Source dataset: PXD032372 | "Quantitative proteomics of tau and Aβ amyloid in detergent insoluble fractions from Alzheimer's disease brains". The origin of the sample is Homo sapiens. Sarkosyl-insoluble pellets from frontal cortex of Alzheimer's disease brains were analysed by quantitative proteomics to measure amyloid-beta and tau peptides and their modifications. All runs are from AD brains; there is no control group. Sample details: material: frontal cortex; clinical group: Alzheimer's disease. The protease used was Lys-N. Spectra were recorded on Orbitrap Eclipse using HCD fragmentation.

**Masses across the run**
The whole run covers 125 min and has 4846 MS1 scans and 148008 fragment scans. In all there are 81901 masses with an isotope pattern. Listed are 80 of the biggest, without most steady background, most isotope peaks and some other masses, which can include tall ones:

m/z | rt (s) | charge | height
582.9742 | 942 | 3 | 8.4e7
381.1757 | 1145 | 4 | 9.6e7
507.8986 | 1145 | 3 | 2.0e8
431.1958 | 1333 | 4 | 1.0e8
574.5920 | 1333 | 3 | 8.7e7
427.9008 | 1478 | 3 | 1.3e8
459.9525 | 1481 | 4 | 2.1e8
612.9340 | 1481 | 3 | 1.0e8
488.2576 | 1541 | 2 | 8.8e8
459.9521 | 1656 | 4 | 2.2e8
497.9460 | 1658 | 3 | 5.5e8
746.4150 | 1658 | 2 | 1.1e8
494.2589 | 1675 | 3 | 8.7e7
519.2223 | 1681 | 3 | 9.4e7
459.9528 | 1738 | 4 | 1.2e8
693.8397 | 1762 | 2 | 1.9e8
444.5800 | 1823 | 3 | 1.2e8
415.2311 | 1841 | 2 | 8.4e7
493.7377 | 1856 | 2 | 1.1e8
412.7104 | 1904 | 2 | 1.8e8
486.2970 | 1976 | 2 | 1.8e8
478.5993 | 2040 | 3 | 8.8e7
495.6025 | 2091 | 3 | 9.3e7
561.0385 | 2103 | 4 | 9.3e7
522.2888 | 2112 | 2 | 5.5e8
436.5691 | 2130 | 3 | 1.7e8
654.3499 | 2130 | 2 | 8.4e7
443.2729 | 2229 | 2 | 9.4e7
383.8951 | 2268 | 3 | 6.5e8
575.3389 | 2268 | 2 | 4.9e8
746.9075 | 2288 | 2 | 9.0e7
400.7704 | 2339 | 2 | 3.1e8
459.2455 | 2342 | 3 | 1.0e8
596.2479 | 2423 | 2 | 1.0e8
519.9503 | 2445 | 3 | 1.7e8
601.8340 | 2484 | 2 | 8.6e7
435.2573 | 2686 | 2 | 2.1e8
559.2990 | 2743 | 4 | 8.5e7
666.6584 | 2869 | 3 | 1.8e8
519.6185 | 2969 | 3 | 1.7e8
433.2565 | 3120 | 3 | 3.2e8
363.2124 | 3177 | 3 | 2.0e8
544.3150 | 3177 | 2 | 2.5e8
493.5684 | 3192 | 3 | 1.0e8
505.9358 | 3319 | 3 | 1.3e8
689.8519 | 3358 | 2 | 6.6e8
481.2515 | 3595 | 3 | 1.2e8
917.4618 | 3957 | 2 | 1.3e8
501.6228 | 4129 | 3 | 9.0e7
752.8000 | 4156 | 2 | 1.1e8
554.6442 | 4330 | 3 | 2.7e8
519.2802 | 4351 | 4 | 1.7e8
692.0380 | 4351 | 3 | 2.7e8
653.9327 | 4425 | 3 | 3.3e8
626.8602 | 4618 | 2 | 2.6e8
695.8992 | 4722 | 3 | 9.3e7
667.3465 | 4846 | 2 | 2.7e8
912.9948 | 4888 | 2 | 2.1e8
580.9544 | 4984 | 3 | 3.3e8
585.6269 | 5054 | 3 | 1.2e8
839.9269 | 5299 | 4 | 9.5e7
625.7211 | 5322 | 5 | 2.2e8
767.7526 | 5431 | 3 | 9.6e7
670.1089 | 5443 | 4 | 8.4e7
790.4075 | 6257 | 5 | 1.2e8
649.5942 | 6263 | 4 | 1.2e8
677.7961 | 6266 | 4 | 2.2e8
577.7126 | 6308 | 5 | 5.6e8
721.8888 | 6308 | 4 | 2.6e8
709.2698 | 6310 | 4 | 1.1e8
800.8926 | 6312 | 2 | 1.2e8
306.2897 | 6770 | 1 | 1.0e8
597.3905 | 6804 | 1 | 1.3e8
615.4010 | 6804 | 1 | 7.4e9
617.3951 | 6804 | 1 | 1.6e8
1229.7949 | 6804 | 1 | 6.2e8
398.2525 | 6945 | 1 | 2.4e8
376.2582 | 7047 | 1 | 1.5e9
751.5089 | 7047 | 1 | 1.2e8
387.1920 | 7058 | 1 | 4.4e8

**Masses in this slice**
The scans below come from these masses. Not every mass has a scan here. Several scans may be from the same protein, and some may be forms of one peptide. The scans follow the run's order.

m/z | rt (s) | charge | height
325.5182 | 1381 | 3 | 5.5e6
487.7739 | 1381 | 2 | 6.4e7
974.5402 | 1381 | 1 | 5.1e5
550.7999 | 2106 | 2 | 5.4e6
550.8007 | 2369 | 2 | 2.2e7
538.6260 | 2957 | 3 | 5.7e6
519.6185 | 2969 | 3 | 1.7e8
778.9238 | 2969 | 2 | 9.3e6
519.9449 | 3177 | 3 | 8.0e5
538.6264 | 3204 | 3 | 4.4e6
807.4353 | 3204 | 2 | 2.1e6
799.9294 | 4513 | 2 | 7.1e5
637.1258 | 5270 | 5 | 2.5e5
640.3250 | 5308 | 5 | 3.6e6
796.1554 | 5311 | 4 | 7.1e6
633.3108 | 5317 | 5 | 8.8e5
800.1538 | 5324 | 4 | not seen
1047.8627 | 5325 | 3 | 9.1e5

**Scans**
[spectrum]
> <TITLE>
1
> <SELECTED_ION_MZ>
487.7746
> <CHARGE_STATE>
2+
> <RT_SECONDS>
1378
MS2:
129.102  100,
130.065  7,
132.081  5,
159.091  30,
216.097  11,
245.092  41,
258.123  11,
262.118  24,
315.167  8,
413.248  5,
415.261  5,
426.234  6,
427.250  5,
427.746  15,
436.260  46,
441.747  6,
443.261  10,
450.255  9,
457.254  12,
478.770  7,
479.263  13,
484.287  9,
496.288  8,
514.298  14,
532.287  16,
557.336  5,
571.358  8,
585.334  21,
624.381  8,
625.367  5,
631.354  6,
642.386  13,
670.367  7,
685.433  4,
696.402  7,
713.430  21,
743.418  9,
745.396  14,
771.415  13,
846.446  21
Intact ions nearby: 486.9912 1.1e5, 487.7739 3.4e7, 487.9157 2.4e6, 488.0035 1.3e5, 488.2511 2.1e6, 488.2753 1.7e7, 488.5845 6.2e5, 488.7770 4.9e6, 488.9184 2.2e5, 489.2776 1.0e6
Peak labels: 262.118 [y2 +WG], 532.287 [y5 +KAA], 631.354 [y6 +V], 745.396 [y7 +N], 846.446 [y8 +T], 443.261 [b4], 571.358 [b5 +K], 642.386 [b6 +A], 713.430 [b7 +A], 450.255 [b8++ +W], 426.234 [b4-NH3], 624.381 [b6-H2O], 625.367 [b6-NH3], 696.402 [b7-NH3], 441.747 [b8-NH3++], 685.433 [a7], 478.770 [parent-H2O++], 479.263 [parent-NH3++], 315.167 [internal TNV], 413.248 [internal NVKA], 457.254 [internal KAAW], 159.091 [imm. W]
Ranking:
* KTNVKAAWG (confidence 99%)
Source protein: Hemoglobin subunit alpha (HBA1, P69905) (or a close relative)

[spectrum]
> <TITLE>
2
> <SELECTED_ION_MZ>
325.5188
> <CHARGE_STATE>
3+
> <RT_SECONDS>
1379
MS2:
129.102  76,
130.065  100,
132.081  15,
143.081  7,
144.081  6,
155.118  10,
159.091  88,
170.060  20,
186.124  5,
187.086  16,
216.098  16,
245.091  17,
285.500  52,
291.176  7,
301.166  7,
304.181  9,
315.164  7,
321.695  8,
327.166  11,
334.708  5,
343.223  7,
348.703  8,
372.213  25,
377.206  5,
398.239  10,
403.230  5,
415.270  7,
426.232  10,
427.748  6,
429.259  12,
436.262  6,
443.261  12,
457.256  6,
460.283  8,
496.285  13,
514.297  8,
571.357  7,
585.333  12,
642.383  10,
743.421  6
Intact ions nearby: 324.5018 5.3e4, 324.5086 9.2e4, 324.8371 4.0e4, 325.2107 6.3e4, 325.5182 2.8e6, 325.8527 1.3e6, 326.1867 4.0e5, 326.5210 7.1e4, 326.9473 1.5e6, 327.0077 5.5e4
Peak labels: no assignments
Ranking: unknown

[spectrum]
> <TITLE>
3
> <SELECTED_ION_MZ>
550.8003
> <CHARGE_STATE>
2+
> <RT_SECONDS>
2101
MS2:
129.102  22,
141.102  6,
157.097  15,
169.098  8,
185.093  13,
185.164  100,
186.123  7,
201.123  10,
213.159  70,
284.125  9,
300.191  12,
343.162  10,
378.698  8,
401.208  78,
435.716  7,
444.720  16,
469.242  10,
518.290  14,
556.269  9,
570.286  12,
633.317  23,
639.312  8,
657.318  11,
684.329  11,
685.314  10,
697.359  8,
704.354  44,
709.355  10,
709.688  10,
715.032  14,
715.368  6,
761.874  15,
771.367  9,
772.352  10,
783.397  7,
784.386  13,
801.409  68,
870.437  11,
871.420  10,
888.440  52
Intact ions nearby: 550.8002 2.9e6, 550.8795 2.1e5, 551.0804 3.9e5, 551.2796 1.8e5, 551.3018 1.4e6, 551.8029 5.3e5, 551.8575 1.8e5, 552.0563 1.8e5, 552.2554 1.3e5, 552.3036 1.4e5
Peak labels: 518.290 [y4], 633.317 [y5 +D], 704.354 [y6 +A], 801.409 [y7 +P], 401.208 [y7++], 888.440 [y8 +S], 444.720 [y8++], 213.159 [b2 +VL], 300.191 [b3 +S], 783.397 [y7-H2O], 784.386 [y7-NH3], 870.437 [y8-H2O], 871.420 [y8-NH3], 435.716 [y8-H2O++], 185.164 [a2], 141.102 [internal PA-CO], 157.097 [internal SP-CO], 169.098 [internal PA], 185.093 [internal SP], 201.123 [internal LS], 284.125 [internal PAD], 469.242 [internal PADK(cam)], 570.286 [internal PADK(cam)T], 684.329 [internal PADK(cam)TN]
Ranking:
* VLSPADK(cam)TNV (confidence 70%)
Source protein: Hemoglobin subunit alpha (HBA1, P69905) (or a close relative), if the peptide is right

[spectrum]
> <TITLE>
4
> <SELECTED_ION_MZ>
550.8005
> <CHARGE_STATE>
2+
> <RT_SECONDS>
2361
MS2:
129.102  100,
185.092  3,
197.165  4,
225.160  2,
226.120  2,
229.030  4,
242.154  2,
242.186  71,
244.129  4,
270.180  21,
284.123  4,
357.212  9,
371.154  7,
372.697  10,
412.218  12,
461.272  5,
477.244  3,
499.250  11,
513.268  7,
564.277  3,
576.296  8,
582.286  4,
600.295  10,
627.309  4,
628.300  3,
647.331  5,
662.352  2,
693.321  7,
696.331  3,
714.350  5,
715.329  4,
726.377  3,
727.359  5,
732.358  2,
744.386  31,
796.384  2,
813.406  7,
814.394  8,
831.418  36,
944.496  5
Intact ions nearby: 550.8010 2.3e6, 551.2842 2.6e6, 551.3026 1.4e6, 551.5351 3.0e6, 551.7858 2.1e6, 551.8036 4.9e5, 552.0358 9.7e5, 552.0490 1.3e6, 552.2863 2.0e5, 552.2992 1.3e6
Peak labels: 461.272 [y4], 576.296 [y5 +D], 647.331 [y6 +A], 744.386 [y7 +P], 372.697 [y7++], 831.418 [y8 +S], 944.496 [y9 +L], 270.180 [b2 +(cam)-VL], 357.212 [b3 +S], 726.377 [y7-H2O], 727.359 [y7-NH3], 813.406 [y8-H2O], 814.394 [y8-NH3], 129.102 [a1], 242.186 [a2], 185.092 [internal SP], 244.129 [internal DK], 284.123 [internal PAD], 371.154 [internal SPAD], 412.218 [internal PADK], 513.268 [internal PADKT], 627.309 [internal PADKTN]
Ranking:
* (cam)-VLSPADKTNV (confidence 80%)
Source protein: Hemoglobin subunit alpha (HBA1, P69905) (or a close relative), if the peptide is right

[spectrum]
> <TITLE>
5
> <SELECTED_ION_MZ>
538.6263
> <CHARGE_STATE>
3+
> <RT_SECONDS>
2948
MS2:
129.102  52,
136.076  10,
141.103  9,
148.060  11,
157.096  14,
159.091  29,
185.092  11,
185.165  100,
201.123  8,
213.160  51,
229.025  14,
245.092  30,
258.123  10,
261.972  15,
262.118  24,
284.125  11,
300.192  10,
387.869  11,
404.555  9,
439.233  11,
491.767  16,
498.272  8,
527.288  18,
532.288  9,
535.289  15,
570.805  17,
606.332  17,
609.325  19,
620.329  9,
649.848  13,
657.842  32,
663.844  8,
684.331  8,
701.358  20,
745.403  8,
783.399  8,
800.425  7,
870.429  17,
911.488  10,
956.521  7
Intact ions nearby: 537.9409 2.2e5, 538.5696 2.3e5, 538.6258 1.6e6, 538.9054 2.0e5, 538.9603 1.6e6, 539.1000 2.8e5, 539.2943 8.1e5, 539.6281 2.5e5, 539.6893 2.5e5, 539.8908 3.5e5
Peak labels: 262.118 [y2 +WG], 532.288 [y5 +KAA], 745.403 [y7 +NV], 609.325 [y11++], 657.842 [y12++ +P], 701.358 [y13++ +S], 213.160 [b2 +VL], 300.192 [b3 +S], 185.165 [a2], 157.096 [internal SP-CO], 185.092 [internal SP], 201.123 [internal LS], 258.123 [internal AW], 284.125 [internal PAD], 684.331 [internal PADK(cam)TN], 159.091 [imm. W]
Ranking:
* VLSPADK(cam)TNVKAAWG (confidence 25%)
* VLSPAD(cam)KTNVKAAWG (confidence 15%)
Source protein: Hemoglobin subunit alpha (HBA1, P69905) (or a close relative), if the peptide is right

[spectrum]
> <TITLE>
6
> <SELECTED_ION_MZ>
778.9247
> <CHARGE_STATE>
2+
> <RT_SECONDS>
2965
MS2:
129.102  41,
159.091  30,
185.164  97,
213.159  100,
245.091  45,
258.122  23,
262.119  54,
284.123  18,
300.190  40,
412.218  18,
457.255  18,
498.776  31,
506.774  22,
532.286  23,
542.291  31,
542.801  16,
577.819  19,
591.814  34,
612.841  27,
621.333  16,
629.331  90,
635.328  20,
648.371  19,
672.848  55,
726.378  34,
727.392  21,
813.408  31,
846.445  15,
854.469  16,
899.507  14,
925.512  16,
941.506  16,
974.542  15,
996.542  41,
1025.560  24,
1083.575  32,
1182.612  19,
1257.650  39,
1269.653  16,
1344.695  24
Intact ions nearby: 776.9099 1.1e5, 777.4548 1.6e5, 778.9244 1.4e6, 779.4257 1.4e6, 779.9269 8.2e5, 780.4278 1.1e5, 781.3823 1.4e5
Relative to scan 1, the neutral mass is about 582.30 Da heavier. Shared peaks include that scan's y2, y5 and y8. Moved by the same mass: scan 1's b4 to 1025.560 (b10 here).
Peak labels: 262.119 [y2 +WG], 532.286 [y5 +KAA], 846.445 [y8 +TNV], 974.542 [y9 +K], 1257.650 [y12 +PAD], 629.331 [y12++], 1344.695 [y13 +S], 672.848 [y13++], 213.159 [b2 +VL], 300.190 [b3 +S], 1025.560 [b10], 612.841 [b12++ +KA], 648.371 [b13++ +A], 185.164 [a2], 258.122 [internal AW], 284.123 [internal PAD], 412.218 [internal PADK], 457.255 [internal KAAW], 159.091 [imm. W]
Ranking:
* VLSPADKTNVKAAWG (confidence 99%)
Source protein: Hemoglobin subunit alpha (HBA1, P69905) (or a close relative)

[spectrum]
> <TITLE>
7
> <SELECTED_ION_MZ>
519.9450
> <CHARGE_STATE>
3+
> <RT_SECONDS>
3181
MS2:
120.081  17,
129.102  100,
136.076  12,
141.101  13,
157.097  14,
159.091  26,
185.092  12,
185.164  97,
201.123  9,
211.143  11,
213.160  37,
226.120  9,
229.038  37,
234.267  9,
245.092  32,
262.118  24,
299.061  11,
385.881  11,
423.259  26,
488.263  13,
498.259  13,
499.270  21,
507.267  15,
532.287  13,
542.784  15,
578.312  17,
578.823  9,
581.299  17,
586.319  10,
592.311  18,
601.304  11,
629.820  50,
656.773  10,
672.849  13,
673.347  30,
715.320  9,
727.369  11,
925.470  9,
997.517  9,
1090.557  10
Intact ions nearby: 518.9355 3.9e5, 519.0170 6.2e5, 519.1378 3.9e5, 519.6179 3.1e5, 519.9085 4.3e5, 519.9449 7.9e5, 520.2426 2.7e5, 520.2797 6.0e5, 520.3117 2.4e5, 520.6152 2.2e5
Relative to scan 6, this peptide measures about 0.98 Da heavier. Recurring here: that scan's b2, y2 and y5. Shifted by that mass, divided by the ion's charge: that scan's y12++ to 629.820, y13++ to 673.347.
Peak labels: 262.118 [y2 +WG], 532.287 [y5 +KAA], 488.263 [y9++], 1090.557 [y10 +D], 581.299 [y11++ +A], 629.820 [y12++ +P], 673.347 [y13++ +S], 213.160 [b2 +VL], 185.164 [a2], 159.091 [imm. W]
Ranking:
* VLSPADKTN(deam)VKAAWG (confidence 95%)
Source protein: Hemoglobin subunit alpha (HBA1, P69905) (or a close relative)

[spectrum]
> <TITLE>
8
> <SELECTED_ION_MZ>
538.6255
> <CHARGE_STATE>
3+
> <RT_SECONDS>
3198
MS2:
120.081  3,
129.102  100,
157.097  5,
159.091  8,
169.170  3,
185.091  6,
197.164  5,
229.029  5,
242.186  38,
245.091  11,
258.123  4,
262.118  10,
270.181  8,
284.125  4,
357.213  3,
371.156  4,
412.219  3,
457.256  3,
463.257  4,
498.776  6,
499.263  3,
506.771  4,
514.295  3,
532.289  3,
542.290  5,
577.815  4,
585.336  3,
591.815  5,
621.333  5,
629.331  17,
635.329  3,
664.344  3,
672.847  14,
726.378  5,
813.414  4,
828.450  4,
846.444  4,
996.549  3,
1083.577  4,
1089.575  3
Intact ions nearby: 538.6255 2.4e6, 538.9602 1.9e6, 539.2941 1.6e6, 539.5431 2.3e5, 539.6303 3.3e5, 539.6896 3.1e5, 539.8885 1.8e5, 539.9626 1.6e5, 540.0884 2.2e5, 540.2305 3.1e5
Compared with scan 6, this peptide measures about 57.02 Da heavier. Recurring here: that scan's y2, y5, y8, y12++ and y13++. Shifted by that mass: scan 6's b2 to 270.181, b3 to 357.213.
Peak labels: 262.118 [y2 +WG], 532.289 [y5 +KAA], 846.444 [y8 +TNV], 1089.575 [y10 +DK], 629.331 [y12++ +PA], 672.847 [y13++ +S], 157.097 [b1 +(cam)-V], 270.181 [b2 +L], 357.213 [b3 +S], 129.102 [a1], 242.186 [a2], 185.091 [internal SP], 258.123 [internal AW], 284.125 [internal PAD], 371.156 [internal SPAD], 412.219 [internal PADK], 457.256 [internal KAAW], 159.091 [imm. W]
Ranking:
* (cam)-VLSPADKTNVKAAWG (confidence 90%)
Source protein: Hemoglobin subunit alpha (HBA1, P69905) (or a close relative)

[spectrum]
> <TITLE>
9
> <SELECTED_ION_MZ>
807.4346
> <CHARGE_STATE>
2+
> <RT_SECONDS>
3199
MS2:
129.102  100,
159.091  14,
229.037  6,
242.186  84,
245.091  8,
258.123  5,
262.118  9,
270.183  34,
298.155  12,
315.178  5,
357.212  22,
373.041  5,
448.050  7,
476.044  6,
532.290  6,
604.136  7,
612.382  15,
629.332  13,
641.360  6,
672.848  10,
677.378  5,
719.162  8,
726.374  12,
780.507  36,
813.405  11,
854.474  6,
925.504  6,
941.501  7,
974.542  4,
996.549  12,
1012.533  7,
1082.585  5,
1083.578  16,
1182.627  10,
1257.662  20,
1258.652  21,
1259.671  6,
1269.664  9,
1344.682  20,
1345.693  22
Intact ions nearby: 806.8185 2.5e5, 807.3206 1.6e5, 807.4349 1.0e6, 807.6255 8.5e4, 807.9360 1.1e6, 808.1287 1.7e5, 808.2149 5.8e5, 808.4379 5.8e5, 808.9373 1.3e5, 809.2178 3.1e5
Peak labels: 262.118 [y2 +WG], 532.290 [y5 +KAA], 974.542 [y9], 1257.662 [y12 +PAD], 629.332 [y12++], 1344.682 [y13 +S], 672.848 [y13++], 270.183 [b2 +(cam)-VL], 357.212 [b3 +S], 1082.585 [b10], 641.360 [b12++ +KA], 129.102 [a1], 242.186 [a2], 258.123 [internal AW], 159.091 [imm. W], 1345.693 [y13 13C]
Ranking:
* (cam)-VLSPADKTNVKAAWG (confidence 40%)
Source protein: Hemoglobin subunit alpha (HBA1, P69905) (or a close relative), if the peptide is right

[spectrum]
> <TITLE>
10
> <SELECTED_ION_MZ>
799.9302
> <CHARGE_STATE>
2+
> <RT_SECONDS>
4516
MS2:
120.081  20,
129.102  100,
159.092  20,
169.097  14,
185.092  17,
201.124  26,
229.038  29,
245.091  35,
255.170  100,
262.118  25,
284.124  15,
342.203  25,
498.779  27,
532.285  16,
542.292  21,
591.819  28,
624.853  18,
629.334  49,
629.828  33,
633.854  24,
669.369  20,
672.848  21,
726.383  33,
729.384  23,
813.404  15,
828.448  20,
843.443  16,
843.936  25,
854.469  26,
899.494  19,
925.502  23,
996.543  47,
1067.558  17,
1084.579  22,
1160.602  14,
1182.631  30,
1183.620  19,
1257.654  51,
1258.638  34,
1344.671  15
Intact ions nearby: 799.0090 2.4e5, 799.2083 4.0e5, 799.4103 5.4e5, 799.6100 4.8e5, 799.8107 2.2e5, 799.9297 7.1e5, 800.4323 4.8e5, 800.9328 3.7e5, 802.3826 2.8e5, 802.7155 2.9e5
Relative to scan 8, the neutral mass is about 15.01 Da lighter. The peaks in common include scan 8's y2, y5, y12++ and y13++. Moved by the same mass: that scan's b2 to 255.170, b3 to 342.203.
Peak labels: 262.118 [y2 +WG], 532.285 [y5 +KAA], 1160.602 [y11], 1257.654 [y12 +P], 629.334 [y12++], 1344.671 [y13 +S], 672.848 [y13++], 729.384 [y14++ +L], 255.170 [b2 +(ac)-VL], 342.203 [b3 +S], 854.469 [b8], 1067.558 [b10 +NV], 633.854 [b12++ +KA], 669.369 [b13++ +A], 828.448 [y8-H2O], 624.853 [b12-H2O++], 169.097 [internal PA], 185.092 [internal SP], 201.124 [internal LS], 284.124 [internal PAD], 159.092 [imm. W]
Ranking:
* (ac)-VLSPADKTNVKAAWG (confidence 99%)
Source protein: Hemoglobin subunit alpha (HBA1, P69905) (or a close relative)

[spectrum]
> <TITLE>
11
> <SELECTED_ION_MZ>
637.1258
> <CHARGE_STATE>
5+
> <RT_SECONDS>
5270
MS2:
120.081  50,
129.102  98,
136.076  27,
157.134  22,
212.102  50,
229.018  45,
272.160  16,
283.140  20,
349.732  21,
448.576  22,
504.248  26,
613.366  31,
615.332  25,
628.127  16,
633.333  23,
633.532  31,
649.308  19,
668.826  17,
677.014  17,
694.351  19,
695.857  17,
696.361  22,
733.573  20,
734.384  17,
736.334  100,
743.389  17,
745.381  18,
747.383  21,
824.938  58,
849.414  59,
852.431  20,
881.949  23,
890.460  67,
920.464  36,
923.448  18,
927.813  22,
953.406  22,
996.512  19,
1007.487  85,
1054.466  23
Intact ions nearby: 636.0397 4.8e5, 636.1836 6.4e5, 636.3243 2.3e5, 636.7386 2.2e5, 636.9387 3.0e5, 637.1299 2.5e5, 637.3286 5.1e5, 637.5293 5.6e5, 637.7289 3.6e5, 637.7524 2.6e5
Peak labels: 649.308 [y5], 736.334 [y6 +S], 849.414 [y7 +L], 920.464 [y8 +A], 1007.487 [y9 +S], 504.248 [y9++], 129.102 [b2++ +KK], 613.366 [b6], 824.938 [b16++], 890.460 [b17++ +M], 881.949 [b17-NH3++], 633.532 [parent-H2O^5], 212.102 [internal PN], 272.160 [internal ALS], 283.140 [internal PNA]
Ranking:
* KKVADALTNAVAHVDDMPNALSALSDLH(cam)AH (confidence 15%)
* KKVADALTNAVAHVDDMPNALSALSDLHAH(cam) (confidence 15%)
* KKVADALTNAVAHVDDMPNALSALSD(cam)LHAH (confidence 5%)
Source protein: Hemoglobin subunit alpha (HBA1, P69905) (or a close relative), if the peptide is right

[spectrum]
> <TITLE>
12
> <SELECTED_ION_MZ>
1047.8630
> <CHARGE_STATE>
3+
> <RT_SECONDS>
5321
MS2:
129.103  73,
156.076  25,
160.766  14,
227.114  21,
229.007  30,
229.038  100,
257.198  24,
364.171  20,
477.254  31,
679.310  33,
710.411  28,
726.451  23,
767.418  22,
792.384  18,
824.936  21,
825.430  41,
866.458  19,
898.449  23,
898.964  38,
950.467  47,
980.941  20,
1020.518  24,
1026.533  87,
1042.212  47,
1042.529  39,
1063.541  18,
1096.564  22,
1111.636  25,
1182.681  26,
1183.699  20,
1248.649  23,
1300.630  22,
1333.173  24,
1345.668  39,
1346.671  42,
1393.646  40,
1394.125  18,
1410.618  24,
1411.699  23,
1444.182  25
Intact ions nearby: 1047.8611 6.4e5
Peak labels: 156.076 [y1 +H], 227.114 [y2 +A], 364.171 [y3 +H], 477.254 [y4 +L], 679.310 [y6 +SD], 792.384 [y7 +L], 950.467 [y9 +SA], 1063.541 [y10 +L], 1248.649 [y12 +NA], 1345.668 [y13 +P], 257.198 [b2 +KK], 129.103 [b2++], 726.451 [b7], 1111.636 [b11], 1182.681 [b12 +A], 767.418 [b15++ +HVD], 824.936 [b16++ +D], 898.449 [b17++ +M(ox)], 1346.671 [y13 13C]
Ranking:
* KKVADALTNAVAHVDDM(ox)PNALSALSDLHAH at M+1 (confidence 55%)
* KKVADALTNAVAHVDDM(ox)PN(deam)ALSALSDLHAH (confidence 35%)
Source protein: Hemoglobin subunit alpha (HBA1, P69905) (or a close relative)

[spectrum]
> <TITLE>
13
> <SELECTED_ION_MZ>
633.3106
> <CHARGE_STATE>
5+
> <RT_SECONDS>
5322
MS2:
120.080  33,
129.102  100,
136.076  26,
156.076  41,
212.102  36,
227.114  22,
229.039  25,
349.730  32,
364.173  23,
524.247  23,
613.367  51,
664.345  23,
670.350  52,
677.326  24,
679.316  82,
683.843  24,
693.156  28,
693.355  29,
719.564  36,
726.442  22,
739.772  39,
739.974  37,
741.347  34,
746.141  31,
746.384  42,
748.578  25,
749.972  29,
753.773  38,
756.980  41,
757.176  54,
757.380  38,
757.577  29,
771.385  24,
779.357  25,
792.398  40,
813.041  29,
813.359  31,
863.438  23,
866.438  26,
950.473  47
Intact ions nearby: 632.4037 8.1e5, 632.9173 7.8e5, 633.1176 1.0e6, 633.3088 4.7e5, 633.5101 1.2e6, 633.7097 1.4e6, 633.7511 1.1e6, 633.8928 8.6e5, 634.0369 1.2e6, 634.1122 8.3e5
Peak labels: 156.076 [y1 +H], 227.114 [y2 +A], 364.173 [y3 +H], 679.316 [y6 +SDL], 792.398 [y7 +L], 863.438 [y8 +A], 950.473 [y9 +S], 741.347 [y21+++], 779.357 [y22+++ +N], 813.041 [y23+++ +T], 129.102 [b2++ +KK], 613.367 [b6], 726.442 [b7 +L], 664.345 [y13-H2O++]
Ranking:
* KKVADALTNAVAHVDDMPNALSALSDLHAH, carrying a calcium ion in place of two protons (+37.947 Da) at an undetermined site (confidence 40%)
Source protein: Hemoglobin subunit alpha (HBA1, P69905) (or a close relative), if the peptide is right

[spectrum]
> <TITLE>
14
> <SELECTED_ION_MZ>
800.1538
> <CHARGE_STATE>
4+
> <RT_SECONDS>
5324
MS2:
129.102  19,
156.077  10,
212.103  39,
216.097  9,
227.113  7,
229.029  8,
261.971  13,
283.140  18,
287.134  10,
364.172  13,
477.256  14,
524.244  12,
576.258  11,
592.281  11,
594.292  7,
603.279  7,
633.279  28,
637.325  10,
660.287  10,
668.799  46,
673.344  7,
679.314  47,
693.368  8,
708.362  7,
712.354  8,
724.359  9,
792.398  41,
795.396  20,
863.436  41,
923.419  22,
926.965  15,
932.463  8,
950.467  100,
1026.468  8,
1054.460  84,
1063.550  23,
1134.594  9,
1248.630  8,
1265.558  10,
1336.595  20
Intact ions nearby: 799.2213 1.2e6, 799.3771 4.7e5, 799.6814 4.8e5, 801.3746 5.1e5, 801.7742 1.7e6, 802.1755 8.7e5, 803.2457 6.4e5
Peak labels: no assignments
Ranking: no peptide assigned

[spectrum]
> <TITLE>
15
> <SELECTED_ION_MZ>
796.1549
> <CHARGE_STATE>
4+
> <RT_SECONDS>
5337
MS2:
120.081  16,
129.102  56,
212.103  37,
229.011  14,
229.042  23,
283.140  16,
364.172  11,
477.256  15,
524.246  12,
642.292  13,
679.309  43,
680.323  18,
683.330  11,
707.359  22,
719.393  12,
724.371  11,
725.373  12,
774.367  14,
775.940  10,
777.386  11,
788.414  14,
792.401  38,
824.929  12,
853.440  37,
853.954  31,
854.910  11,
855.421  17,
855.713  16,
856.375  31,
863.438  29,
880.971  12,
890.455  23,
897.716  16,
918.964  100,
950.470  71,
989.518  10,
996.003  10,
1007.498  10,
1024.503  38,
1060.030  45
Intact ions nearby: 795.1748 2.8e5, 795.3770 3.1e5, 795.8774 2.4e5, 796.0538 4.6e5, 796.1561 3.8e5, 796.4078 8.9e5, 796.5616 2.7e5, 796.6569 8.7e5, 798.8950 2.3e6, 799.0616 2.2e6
Peak labels: no assignments
Ranking: none found

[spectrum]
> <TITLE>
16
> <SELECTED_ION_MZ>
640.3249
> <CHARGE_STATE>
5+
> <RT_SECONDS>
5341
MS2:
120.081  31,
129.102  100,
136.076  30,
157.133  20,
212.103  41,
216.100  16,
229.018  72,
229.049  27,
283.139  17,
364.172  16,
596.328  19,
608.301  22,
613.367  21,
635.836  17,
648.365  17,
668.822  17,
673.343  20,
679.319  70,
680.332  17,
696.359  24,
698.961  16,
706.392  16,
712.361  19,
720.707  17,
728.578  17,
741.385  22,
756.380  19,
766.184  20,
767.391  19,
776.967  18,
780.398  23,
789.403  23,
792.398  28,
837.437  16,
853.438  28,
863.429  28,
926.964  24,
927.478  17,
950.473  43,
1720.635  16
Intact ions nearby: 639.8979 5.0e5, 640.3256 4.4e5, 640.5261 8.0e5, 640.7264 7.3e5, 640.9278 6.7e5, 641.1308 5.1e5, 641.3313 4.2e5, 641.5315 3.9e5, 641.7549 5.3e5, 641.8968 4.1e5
Peak labels: 364.172 [y3 +HAH], 679.319 [y6 +SDL], 792.398 [y7 +L], 863.429 [y8 +A], 950.473 [y9 +S], 673.343 [y13++], 129.102 [b2++ +KK], 613.367 [b6], 853.438 [b16++], 926.964 [b17++ +M(ox)], 712.361 [b20+++ +PNA], 283.139 [internal PNA]
Ranking:
* KKVADALTNAVAH(cam)VDDM(ox)PNALSALSDLHAH (confidence 20%)
* KKVADALTNAVAHVD(cam)DM(ox)PNALSALSDLHAH (confidence 5%)
* KKVADALTNAVAHVDD(cam)M(ox)PNALSALSDLHAH (confidence 5%)
Source protein: Hemoglobin subunit alpha (HBA1, P69905) (or a close relative), if the peptide is right

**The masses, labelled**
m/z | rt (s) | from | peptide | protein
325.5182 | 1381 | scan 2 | unlabelled | -
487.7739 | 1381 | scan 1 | KTNVKAAWG | HBA1 (or a close relative)
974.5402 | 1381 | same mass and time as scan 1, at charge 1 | KTNVKAAWG | HBA1 (or a close relative)
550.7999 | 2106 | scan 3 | VLSPADK(cam)TNV (uncertain) | HBA1 (or a close relative), if the peptide is right
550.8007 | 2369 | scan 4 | (cam)-VLSPADKTNV (uncertain) | HBA1 (or a close relative), if the peptide is right
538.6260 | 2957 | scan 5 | VLSPADK(cam)TNVKAAWG (only a guess) | HBA1 (or a close relative), if the peptide is right
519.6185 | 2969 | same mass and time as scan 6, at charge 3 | VLSPADKTNVKAAWG | HBA1 (or a close relative)
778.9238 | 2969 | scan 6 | VLSPADKTNVKAAWG | HBA1 (or a close relative)
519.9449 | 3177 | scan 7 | VLSPADKTN(deam)VKAAWG | HBA1 (or a close relative)
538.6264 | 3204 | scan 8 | (cam)-VLSPADKTNVKAAWG | HBA1 (or a close relative)
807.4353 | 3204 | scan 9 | (cam)-VLSPADKTNVKAAWG (only a guess) | HBA1 (or a close relative), if the peptide is right
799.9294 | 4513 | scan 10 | (ac)-VLSPADKTNVKAAWG | HBA1 (or a close relative)
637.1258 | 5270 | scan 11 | KKVADALTNAVAHVDDMPNALSALSDLH(cam)AH (only a guess) | HBA1 (or a close relative), if the peptide is right
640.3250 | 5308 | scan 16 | KKVADALTNAVAH(cam)VDDM(ox)PNALSALSDLHAH (only a guess) | HBA1 (or a close relative), if the peptide is right
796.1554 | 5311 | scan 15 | unlabelled | -
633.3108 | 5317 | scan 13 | KKVADALTNAVAHVDDMPNALSALSDLHAH plus a calcium ion in place of two protons (+37.947 Da), site not determined (only a guess) | HBA1 (or a close relative), if the peptide is right
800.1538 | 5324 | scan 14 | unlabelled | -
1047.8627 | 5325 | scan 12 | KKVADALTNAVAHVDDM(ox)PNALSALSDLHAH at M+1 (uncertain) | HBA1 (or a close relative)

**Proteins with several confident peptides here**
- Scans 1, 6, 7, 8, 10 and 12: 3 peptides of Hemoglobin subunit alpha (HBA1, P69905). These scans cover residues 2-16 and 61-90 of its 142 residues. Scans 3, 4, 5, 9, 11, 13 and 16 may belong here too.